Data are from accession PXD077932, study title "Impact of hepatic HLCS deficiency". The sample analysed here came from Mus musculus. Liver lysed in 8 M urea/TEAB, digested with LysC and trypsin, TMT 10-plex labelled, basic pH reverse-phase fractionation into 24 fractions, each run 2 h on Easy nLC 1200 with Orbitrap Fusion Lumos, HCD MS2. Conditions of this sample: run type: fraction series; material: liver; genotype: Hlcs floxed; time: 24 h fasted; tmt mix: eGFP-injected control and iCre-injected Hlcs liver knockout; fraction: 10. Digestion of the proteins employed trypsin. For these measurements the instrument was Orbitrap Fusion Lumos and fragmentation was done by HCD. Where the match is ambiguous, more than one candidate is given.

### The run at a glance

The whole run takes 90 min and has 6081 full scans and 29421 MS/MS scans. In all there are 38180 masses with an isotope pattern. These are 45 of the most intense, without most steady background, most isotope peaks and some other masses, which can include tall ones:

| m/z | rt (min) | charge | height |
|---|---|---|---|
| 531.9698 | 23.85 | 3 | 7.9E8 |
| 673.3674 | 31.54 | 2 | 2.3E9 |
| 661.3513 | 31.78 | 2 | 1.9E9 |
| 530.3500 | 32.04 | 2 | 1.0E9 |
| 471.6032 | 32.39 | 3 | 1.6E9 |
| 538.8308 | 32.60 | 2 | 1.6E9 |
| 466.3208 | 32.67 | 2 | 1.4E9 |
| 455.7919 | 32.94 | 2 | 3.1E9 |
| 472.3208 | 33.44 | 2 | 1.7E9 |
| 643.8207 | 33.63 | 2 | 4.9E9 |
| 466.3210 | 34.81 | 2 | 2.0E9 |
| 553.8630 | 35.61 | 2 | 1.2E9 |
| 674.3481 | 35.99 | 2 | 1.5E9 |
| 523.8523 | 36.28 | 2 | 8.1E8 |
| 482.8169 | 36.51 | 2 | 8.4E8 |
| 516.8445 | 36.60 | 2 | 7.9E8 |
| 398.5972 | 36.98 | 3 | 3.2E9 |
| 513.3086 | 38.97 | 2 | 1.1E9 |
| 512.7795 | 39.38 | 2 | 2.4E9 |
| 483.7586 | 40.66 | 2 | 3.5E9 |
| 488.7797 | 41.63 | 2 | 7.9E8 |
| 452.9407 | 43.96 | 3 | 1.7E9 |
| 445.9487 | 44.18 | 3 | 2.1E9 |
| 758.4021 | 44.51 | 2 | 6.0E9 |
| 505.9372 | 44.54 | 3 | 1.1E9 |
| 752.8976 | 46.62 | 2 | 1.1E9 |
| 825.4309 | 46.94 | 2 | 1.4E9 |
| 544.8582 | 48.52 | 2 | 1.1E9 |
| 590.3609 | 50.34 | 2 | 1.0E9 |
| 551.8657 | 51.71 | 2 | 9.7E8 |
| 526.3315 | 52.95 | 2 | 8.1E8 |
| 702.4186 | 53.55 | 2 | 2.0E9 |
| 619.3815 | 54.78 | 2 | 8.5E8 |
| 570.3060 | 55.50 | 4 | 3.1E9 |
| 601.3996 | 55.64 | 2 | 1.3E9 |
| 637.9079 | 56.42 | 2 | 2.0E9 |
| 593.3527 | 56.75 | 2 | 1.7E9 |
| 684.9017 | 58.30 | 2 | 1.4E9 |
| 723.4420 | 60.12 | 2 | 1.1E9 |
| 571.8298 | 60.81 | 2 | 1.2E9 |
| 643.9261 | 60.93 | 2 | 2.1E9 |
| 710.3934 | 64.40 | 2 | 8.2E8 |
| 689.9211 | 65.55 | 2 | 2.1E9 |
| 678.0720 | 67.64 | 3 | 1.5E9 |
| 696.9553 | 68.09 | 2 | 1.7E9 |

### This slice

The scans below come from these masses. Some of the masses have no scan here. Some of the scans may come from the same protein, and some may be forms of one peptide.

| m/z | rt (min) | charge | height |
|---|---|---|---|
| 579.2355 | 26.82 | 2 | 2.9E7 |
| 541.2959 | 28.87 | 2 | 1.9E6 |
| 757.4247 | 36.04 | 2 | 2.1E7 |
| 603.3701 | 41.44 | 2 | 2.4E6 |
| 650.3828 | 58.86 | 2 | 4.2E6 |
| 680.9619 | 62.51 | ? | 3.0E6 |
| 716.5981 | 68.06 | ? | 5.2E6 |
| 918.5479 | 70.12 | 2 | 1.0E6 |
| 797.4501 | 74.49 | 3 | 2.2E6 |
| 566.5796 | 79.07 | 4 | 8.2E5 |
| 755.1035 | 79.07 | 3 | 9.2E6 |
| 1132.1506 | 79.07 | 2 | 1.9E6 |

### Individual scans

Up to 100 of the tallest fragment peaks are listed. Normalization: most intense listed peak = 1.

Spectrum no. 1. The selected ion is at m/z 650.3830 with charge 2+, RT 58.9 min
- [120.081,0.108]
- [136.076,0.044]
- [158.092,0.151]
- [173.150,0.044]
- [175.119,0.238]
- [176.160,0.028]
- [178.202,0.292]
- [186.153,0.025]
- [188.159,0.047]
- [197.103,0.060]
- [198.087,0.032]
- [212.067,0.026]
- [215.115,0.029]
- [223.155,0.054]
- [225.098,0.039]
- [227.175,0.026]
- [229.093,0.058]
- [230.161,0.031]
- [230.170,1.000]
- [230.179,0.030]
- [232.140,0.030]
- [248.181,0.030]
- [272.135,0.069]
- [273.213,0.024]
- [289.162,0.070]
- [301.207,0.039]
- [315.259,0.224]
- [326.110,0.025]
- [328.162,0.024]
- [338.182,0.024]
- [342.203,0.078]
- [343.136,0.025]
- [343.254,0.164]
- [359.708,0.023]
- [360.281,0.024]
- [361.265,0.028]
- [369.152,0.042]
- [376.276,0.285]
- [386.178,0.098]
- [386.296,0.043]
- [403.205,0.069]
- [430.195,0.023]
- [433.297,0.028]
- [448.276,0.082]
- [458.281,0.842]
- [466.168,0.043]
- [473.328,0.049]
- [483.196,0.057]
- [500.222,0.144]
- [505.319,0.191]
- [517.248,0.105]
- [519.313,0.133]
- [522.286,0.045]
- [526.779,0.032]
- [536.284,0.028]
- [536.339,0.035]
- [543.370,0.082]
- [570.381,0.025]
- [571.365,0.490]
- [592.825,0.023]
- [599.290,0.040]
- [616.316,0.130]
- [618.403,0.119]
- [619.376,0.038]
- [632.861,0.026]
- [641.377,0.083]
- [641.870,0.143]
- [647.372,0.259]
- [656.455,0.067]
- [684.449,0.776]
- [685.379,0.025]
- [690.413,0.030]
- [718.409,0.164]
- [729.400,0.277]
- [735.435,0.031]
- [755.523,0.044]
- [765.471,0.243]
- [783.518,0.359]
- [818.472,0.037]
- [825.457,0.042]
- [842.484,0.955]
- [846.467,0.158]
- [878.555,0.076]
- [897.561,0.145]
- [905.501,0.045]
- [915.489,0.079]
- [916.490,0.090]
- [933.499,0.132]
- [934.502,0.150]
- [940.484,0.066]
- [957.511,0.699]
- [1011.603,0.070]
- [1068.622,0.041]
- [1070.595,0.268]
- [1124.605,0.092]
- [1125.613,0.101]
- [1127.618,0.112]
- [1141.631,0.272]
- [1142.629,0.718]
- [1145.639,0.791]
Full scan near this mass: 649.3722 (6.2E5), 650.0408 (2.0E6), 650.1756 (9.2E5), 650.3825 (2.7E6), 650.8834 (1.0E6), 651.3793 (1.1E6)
Shortlist:
1. (tmt)-IDILVNNGGR - very strong
Source protein: Dehydrogenase/reductase SDR family member 7 (Dhrs7, Q9CXR1)
Explained peaks:
mz,ion
175.119,y1
232.140,y2
289.162,y3
403.205,y4
517.248,y5
616.316,y6
729.400,y7
842.484,y8
957.511,y9
343.254,b1
458.281,b2
571.365,b3
684.449,b4
783.518,b5
897.561,b6
1011.603,b7
1068.622,b8
158.092,y1-17
215.115,y2-17
272.135,y3-17
386.178,y4-17
500.222,y5-17
599.290,y6-17
825.457,y8-17
940.484,y9-17
315.259,a1
543.370,a3
656.455,a4
755.523,a5
641.377,prec-18^2+
641.870,prec-17^2+
227.175,internal IL
229.093,internal NN
328.162,internal VNN
342.203,internal DIL
343.136,internal NNGG
230.170,intact tag
Looks chimeric with: (tmt)-AFAQAQSHIFIEK(tmt) (3+, m/z 650.04): y1 376.276, b2 448.276, y2 505.319, b3 519.313, y3 618.403, b4 647.372, b5 718.409, y4 765.471, b6 846.467, y5 878.555, b7 933.499

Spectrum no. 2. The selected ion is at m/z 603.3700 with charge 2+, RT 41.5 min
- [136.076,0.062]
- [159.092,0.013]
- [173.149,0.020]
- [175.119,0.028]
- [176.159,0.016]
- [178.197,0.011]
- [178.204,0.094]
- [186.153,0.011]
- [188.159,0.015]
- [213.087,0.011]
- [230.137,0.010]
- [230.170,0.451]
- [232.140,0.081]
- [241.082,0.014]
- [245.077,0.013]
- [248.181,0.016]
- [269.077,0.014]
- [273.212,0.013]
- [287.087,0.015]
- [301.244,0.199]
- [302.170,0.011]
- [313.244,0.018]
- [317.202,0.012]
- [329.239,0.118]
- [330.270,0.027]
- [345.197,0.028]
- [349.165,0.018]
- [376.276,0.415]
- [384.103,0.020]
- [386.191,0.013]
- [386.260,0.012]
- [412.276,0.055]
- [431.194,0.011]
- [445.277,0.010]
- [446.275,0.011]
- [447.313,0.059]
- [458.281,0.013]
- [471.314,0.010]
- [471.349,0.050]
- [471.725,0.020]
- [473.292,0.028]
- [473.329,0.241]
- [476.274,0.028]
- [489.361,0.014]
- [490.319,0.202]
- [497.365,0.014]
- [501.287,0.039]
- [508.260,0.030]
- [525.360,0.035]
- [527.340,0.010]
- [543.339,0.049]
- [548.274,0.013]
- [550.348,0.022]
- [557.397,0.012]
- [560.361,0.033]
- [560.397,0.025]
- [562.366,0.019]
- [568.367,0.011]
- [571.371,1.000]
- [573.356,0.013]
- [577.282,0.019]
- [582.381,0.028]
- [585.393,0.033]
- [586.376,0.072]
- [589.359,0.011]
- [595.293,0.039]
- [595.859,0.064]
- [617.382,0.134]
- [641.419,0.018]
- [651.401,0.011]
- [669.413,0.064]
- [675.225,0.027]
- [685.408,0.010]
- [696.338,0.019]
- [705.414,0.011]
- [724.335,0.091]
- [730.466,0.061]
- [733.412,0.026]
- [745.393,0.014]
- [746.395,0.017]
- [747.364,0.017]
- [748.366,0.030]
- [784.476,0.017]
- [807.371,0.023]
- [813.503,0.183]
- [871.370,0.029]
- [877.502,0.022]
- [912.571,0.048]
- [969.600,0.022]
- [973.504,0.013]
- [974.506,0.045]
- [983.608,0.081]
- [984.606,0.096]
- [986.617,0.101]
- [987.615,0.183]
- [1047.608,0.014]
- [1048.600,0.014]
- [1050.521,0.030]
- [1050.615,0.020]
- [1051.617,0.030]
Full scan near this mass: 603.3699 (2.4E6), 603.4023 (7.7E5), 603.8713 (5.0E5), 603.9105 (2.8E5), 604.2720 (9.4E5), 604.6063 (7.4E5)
Shortlist:
1. (tmt)-VM(ox)IGSPK(tmt) - very strong
Source protein: Tensin-3 (Tns3, Q5SSZ5)
Explained peaks:
mz,ion
376.276,y1
473.329,y2
560.361,y3
617.382,y4
730.466,y5
877.502,y6
329.239,b1
476.274,b2
589.359,b3
733.412,b5
543.339,y3-17
813.503,y6-64
412.276,b2-64
525.360,b3-64
582.381,b4-64
669.413,b5-64
301.244,a1
705.414,a5
571.371,prec-64^2+
230.170,intact tag

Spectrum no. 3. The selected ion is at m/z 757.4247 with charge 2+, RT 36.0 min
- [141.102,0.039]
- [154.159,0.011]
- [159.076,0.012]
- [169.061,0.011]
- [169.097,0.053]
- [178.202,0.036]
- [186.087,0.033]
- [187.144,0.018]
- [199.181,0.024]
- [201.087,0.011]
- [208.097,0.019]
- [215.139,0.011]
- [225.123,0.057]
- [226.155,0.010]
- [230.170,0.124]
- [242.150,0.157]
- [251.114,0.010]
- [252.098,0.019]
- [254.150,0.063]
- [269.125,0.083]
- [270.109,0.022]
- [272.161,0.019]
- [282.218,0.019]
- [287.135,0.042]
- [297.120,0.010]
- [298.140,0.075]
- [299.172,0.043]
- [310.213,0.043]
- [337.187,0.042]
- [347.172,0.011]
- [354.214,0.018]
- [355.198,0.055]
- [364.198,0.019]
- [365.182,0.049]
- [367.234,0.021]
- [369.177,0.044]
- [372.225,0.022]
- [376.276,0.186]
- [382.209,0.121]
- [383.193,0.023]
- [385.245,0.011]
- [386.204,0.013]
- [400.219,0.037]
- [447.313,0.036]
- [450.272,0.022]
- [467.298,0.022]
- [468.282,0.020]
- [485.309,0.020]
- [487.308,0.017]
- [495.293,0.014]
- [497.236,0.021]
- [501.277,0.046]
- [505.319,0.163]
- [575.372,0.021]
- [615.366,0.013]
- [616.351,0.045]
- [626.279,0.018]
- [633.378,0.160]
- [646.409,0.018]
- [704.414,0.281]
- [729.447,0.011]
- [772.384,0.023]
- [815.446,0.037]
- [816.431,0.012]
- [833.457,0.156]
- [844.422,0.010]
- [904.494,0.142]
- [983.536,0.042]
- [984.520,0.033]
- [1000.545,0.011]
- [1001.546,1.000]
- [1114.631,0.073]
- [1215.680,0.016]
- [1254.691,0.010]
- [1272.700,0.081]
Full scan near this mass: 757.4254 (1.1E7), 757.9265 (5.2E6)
Shortlist:
1. LQGTLPAEAQEK(tmt) - very strong
Source protein: Complement C5 (C5, P06684)
Explained peaks:
mz,ion
376.276,y1
505.319,y2
633.378,y3
704.414,y4
833.457,y5
904.494,y6
1001.546,y7
501.277,y7^2+
1114.631,y8
1215.680,y9
1272.700,y10
242.150,b2
299.172,b3
400.219,b4
487.308,y2-18
615.366,y3-18
616.351,y3-17
815.446,y5-18
816.431,y5-17
983.536,y7-18
984.520,y7-17
1254.691,y10-18
225.123,b2-17
382.209,b4-18
383.193,b4-17
495.293,b5-18
372.225,a4
141.102,internal PA-28
159.076,internal GT
169.097,internal PA
186.087,internal QG
187.144,internal TL-28
201.087,internal AE
215.139,internal TL
254.150,internal GTL-18
269.125,internal QGT-18
272.161,internal GTL
287.135,internal QGT
298.140,internal PAE
369.177,internal PAEA
497.236,internal PAEAQ
626.279,internal PAEAQE
230.170,intact tag

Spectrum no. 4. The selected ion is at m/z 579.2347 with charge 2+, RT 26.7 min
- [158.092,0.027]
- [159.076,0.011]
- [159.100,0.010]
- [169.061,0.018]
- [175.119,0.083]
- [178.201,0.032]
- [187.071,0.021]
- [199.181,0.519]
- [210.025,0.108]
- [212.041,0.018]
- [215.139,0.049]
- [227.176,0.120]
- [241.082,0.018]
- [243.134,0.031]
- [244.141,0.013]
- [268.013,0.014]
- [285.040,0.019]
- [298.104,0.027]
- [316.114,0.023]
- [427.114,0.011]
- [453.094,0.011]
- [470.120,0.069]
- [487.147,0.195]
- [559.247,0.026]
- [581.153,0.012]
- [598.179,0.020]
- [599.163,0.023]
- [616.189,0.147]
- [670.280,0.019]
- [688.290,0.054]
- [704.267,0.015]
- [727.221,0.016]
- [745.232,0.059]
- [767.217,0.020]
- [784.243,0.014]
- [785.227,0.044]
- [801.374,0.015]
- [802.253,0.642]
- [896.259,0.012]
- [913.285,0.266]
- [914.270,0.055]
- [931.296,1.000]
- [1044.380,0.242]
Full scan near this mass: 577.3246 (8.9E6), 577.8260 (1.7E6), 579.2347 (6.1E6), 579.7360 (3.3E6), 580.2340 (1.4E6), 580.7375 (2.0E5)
Shortlist: none found

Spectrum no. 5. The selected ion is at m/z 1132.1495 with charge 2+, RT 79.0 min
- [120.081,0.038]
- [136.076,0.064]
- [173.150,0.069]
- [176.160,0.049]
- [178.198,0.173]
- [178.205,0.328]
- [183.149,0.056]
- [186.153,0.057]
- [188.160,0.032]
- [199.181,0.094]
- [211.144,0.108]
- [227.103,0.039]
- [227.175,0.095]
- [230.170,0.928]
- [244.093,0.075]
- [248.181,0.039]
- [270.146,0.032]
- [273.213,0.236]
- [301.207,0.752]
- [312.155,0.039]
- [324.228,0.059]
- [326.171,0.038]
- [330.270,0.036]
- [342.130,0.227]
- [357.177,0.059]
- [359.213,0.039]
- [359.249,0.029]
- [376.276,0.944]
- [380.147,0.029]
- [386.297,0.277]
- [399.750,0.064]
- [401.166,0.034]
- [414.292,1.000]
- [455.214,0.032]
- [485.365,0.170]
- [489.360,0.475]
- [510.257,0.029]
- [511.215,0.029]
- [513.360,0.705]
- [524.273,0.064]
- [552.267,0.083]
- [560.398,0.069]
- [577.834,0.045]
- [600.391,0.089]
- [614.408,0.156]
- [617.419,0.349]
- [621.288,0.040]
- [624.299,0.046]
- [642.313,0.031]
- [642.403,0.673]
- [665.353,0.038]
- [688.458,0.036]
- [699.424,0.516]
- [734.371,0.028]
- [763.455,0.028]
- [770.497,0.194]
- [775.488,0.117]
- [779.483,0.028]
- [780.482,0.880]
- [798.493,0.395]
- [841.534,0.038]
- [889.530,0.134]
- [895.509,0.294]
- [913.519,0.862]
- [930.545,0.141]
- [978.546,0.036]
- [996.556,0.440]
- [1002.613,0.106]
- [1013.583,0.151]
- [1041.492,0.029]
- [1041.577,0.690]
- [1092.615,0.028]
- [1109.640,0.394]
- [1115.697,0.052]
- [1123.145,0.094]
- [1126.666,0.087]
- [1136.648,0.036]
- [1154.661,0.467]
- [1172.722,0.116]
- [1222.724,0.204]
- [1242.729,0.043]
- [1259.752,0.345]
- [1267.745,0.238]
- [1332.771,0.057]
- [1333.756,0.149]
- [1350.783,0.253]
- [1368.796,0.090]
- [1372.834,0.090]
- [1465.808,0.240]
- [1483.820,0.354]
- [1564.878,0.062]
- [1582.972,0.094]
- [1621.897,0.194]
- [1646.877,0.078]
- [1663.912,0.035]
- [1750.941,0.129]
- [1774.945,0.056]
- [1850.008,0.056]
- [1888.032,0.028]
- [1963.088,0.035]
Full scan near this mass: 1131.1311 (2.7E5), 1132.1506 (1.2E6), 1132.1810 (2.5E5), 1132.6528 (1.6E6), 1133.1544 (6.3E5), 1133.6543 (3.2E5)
Shortlist:
1. (tmt)-ALVEGVDQLLTDYQIK(tmt) - very strong
Source protein: Complement C5 (C5, P06684)
Explained peaks:
mz,ion
376.276,y1
489.360,y2
617.419,y3
780.482,y4
895.509,y5
996.556,y6
1109.640,y7
1222.724,y8
1350.783,y9
1465.808,y10
1564.878,y11
1621.897,y12
1750.941,y13
1850.008,y14
1963.088,y15
301.207,b1
414.292,b2
513.360,b3
642.403,b4
699.424,b5
798.493,b6
913.519,b7
1041.577,b8
1154.661,b9
1267.745,b10
1368.796,b11
1483.820,b12
1646.877,b13
1774.945,b14
1888.032,b15
359.249,y1-17
600.391,y3-17
763.455,y4-17
978.546,y6-18
1092.615,y7-17
1332.771,y9-18
1333.756,y9-17
1136.648,b9-18
273.213,a1
386.297,a2
485.365,a3
614.408,a4
770.497,a6
1013.583,a8
1126.666,a9
1123.145,prec-18^2+
199.181,internal LL-28
227.175,internal LL
244.093,internal DQ
357.177,internal DQL
380.147,internal TDY
401.166,internal EGVD
136.076,Imm-Y
230.170,intact tag

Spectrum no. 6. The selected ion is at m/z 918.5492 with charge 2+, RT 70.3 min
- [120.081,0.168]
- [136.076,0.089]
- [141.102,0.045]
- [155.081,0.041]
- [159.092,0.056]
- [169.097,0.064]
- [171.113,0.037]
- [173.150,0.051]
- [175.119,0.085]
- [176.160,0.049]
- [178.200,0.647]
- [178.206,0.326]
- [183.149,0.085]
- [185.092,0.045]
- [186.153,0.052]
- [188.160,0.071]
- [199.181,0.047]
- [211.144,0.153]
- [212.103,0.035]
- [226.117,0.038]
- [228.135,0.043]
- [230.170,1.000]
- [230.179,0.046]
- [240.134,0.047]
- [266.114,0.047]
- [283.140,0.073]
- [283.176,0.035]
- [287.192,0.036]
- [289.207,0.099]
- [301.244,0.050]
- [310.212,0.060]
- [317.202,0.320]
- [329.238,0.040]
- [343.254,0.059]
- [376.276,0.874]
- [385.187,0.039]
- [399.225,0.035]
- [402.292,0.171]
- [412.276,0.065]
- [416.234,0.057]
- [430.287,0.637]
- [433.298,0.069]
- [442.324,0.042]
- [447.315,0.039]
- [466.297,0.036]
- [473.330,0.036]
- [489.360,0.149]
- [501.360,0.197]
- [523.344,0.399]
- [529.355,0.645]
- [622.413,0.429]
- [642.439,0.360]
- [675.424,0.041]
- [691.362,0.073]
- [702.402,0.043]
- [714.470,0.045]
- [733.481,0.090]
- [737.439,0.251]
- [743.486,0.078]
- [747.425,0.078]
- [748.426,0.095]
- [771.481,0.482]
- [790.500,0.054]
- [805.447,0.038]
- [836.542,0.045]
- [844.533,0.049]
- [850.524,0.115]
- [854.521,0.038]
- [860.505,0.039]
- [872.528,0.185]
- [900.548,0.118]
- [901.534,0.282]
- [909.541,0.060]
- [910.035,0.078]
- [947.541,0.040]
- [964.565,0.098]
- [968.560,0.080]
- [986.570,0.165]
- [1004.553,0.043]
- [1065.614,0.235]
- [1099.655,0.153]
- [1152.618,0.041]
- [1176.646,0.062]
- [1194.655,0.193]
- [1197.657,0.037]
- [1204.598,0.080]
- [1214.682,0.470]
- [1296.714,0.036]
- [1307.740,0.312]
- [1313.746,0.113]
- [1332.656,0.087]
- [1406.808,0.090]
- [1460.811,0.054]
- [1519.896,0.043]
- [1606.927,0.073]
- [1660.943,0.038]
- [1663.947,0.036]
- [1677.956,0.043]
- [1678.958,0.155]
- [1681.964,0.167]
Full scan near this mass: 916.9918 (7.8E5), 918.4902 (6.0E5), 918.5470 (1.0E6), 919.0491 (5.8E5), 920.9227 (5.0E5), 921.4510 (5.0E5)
Shortlist:
1. (tmt)-SLVLETNLDVFK(tmt) - very strong
Source protein: Dehydrogenase/reductase SDR family member 7 (Dhrs7, Q9CXR1)
Explained peaks:
mz,ion
376.276,y1
523.344,y2
622.413,y3
737.439,y4
850.524,y5
964.565,y6
1065.614,y7
1194.655,y8
1307.740,y9
1406.808,y10
1519.896,y11
317.202,b1
430.287,b2
529.355,b3
642.439,b4
771.481,b5
872.528,b6
986.570,b7
1099.655,b8
1214.682,b9
1313.746,b10
1460.811,b11
947.541,y6-17
1176.646,y8-18
412.276,b2-18
854.521,b6-18
968.560,b7-18
1197.657,b9-17
1296.714,b10-17
289.207,a1
402.292,a2
501.360,a3
743.486,a5
844.533,a6
909.541,prec-18^2+
910.035,prec-17^2+
228.135,internal NL
120.081,Imm-F
230.170,intact tag

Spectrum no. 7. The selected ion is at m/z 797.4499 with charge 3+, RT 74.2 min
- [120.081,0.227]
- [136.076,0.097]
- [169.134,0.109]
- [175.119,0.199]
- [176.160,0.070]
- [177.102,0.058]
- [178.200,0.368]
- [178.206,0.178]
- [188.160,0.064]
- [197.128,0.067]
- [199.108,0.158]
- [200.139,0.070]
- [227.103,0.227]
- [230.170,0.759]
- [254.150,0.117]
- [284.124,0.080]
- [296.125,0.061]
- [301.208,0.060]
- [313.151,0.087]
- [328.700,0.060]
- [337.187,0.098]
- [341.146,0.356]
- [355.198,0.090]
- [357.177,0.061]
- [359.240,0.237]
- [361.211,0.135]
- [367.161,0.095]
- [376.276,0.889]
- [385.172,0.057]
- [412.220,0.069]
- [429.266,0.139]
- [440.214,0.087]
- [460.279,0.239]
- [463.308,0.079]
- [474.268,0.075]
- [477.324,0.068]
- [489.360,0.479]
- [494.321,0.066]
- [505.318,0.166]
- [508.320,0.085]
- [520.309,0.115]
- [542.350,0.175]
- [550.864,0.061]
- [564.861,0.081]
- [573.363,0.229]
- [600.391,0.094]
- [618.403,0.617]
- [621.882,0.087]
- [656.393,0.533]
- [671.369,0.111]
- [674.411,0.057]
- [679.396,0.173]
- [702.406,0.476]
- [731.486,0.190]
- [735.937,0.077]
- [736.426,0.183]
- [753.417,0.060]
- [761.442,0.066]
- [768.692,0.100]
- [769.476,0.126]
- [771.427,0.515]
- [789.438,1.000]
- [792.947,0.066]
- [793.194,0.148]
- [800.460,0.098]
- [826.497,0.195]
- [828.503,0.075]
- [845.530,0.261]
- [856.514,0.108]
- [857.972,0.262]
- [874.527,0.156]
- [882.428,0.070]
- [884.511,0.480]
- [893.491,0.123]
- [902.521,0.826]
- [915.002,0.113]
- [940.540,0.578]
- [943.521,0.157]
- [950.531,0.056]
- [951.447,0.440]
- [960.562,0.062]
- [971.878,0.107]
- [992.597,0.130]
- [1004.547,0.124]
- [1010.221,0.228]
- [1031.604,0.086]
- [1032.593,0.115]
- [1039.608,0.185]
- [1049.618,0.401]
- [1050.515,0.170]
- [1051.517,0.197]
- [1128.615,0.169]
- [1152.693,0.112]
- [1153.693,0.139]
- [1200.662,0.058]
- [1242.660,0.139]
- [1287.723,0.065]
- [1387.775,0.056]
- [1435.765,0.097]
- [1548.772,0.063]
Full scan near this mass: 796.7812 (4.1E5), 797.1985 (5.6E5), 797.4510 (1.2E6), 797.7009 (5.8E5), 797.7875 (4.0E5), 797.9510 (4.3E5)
Shortlist:
1. (tmt)-MVLESLPENVGFNIEIK(tmt) - very strong
Source protein: Glycerophosphocholine phosphodiesterase GPCPD1 (Gpcpd1, Q8C0L9)
Explained peaks:
mz,ion
376.276,y1
489.360,y2
618.403,y3
731.486,y4
845.530,y5
992.597,y6
1049.618,y7
361.211,b1
460.279,b2
573.363,b3
702.406,b4
789.438,b5
902.521,b6
1128.615,b8
1242.660,b9
600.391,y3-18
828.503,y5-17
1031.604,y7-18
1032.593,y7-17
792.947,y12-17^2+
771.427,b5-18
884.511,b6-18
674.411,a4
761.442,a5
874.527,a6
199.108,internal PE-28
227.103,internal PE
341.146,internal PEN
357.177,internal NIE
440.214,internal PENV
120.081,Imm-F
230.170,intact tag

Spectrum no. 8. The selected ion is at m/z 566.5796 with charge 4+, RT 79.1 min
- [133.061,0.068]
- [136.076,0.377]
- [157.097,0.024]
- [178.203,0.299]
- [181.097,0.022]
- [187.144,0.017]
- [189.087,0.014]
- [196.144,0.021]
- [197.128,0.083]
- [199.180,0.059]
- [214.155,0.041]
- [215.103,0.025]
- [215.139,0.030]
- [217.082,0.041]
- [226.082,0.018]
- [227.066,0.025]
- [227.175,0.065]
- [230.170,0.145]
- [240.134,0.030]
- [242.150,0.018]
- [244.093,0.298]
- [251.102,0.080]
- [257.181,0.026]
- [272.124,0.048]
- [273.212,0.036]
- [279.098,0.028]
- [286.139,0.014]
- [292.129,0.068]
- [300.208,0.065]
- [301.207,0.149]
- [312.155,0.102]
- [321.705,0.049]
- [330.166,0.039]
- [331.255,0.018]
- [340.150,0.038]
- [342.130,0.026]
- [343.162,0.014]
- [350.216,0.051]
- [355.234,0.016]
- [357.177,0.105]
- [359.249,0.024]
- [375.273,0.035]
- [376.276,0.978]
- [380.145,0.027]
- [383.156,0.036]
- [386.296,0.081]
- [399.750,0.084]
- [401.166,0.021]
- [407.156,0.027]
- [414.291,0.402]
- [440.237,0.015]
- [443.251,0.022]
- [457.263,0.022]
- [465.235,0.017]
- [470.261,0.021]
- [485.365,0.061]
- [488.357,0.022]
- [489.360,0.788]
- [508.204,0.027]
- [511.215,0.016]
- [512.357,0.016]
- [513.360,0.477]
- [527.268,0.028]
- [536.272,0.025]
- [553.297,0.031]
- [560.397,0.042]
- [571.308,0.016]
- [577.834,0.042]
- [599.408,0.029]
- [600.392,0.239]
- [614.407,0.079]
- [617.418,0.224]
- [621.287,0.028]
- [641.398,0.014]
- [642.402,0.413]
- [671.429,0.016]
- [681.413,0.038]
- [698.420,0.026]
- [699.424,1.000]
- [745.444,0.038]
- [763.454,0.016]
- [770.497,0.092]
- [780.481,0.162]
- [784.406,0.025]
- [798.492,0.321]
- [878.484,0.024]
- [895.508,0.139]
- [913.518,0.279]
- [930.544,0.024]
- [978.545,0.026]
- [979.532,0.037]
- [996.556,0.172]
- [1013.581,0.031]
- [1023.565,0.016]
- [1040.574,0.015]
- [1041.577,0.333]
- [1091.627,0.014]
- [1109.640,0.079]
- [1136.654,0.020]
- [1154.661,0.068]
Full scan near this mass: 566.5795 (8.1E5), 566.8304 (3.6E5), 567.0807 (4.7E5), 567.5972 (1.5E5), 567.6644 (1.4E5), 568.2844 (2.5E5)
Same neutral mass as scan 5, in a different charge state and at about the same time. Recurring here: scan 5's b9, y1, y2, y3, y4, y5, y6 and y7.
Shortlist:
1. (tmt)-ALVEGVDQLLTDYQIK(tmt) - very strong
Source protein: Complement C5 (C5, P06684)
Explained peaks:
mz,ion
376.276,y1
489.360,y2
617.418,y3
780.481,y4
895.508,y5
996.556,y6
1109.640,y7
301.207,b1
414.291,b2
513.360,b3
642.402,b4
699.424,b5
798.492,b6
913.518,b7
1041.577,b8
1154.661,b9
359.249,y1-17
599.408,y3-18
600.392,y3-17
763.454,y4-17
878.484,y5-17
978.545,y6-18
979.532,y6-17
1091.627,y7-18
681.413,b5-18
1023.565,b8-18
1136.654,b9-18
273.212,a1
386.296,a2
485.365,a3
614.407,a4
671.429,a5
770.497,a6
1013.581,a8
157.097,internal GV
187.144,internal LT-28
189.087,internal TD-28
197.128,internal LT-18
199.180,internal LL-28
214.155,internal QL-28
215.103,internal VD
215.139,internal LT
217.082,internal TD
227.175,internal LL
242.150,internal QL
244.093,internal DQ
251.102,internal DY-28
272.124,internal GVD
279.098,internal DY
286.139,internal VEG
292.129,internal YQ
312.155,internal LTD-18
330.166,internal LTD
343.162,internal VDQ
355.234,internal QLL
357.177,internal DQL
380.145,internal TDY
401.166,internal EGVD
407.156,internal DYQ
443.251,internal LLTD
470.261,internal DQLL
508.204,internal TDYQ
136.076,Imm-Y
230.170,intact tag

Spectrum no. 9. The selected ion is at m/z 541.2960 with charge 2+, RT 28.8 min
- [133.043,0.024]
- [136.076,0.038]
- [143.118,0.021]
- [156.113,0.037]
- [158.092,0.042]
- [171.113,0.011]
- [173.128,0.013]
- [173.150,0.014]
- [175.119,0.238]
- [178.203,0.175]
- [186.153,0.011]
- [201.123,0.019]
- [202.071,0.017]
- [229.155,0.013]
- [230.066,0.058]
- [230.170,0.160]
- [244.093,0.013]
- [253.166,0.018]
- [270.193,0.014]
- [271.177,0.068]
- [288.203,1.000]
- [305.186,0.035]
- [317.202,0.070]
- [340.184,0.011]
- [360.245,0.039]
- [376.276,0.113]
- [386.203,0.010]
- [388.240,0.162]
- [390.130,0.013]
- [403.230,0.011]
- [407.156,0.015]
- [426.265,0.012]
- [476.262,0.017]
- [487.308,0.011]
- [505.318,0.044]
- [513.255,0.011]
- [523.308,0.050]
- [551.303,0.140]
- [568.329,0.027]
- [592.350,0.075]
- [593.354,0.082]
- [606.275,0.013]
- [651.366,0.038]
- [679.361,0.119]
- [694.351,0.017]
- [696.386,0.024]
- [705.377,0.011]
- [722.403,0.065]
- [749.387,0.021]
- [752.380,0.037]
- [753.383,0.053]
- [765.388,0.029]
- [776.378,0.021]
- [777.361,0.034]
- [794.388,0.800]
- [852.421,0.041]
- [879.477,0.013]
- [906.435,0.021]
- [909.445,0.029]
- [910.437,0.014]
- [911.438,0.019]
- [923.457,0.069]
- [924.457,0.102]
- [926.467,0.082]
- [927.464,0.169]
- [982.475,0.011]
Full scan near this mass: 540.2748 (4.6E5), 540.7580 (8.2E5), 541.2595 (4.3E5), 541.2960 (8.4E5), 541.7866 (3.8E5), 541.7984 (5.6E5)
Shortlist:
1. (tmt)-SAYQDIR - very strong
Source protein: Antigen-presenting glycoprotein CD1d1 (Cd1d1, P11609) (or a close relative)
Explained peaks:
mz,ion
175.119,y1
288.203,y2
403.230,y3
694.351,y5
765.388,y6
317.202,b1
388.240,b2
551.303,b3
679.361,b4
794.388,b5
158.092,y1-17
270.193,y2-18
271.177,y2-17
386.203,y3-17
776.378,b5-18
777.361,b5-17
360.245,a2
523.308,a3
651.366,a4
244.093,internal QD
407.156,internal YQD
136.076,Imm-Y
230.170,intact tag

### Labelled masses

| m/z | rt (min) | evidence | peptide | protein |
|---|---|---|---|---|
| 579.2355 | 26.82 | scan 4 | unassigned | - |
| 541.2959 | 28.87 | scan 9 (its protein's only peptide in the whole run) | (tmt)-SAYQDIR | Cd1d1 (or a close relative) (rests on one peptide) |
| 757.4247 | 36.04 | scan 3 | LQGTLPAEAQEK(tmt) | C5 |
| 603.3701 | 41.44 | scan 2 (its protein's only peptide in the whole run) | (tmt)-VM(ox)IGSPK(tmt) | Tns3 (rests on one peptide) |
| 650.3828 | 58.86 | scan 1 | (tmt)-IDILVNNGGR | Dhrs7 |
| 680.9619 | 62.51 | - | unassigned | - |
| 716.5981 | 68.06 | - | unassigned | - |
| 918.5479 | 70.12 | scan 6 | (tmt)-SLVLETNLDVFK(tmt) | Dhrs7 |
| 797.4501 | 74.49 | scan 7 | (tmt)-MVLESLPENVGFNIEIK(tmt) | Gpcpd1 |
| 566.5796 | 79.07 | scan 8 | (tmt)-ALVEGVDQLLTDYQIK(tmt) | C5 |
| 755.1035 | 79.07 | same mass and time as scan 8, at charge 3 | (tmt)-ALVEGVDQLLTDYQIK(tmt) | C5 |
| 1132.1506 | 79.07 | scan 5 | (tmt)-ALVEGVDQLLTDYQIK(tmt) | C5 |

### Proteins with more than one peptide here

- Scans 1 and 6: 2 peptides of Dehydrogenase/reductase SDR family member 7 (Dhrs7, Q9CXR1). These scans cover residues 132-141 and 145-156 of its 338 residues.
- Scans 3, 5 and 8: 2 peptides of Complement C5 (C5, P06684). These scans cover residues 1133-1144 and 1445-1460 of its 1680 residues.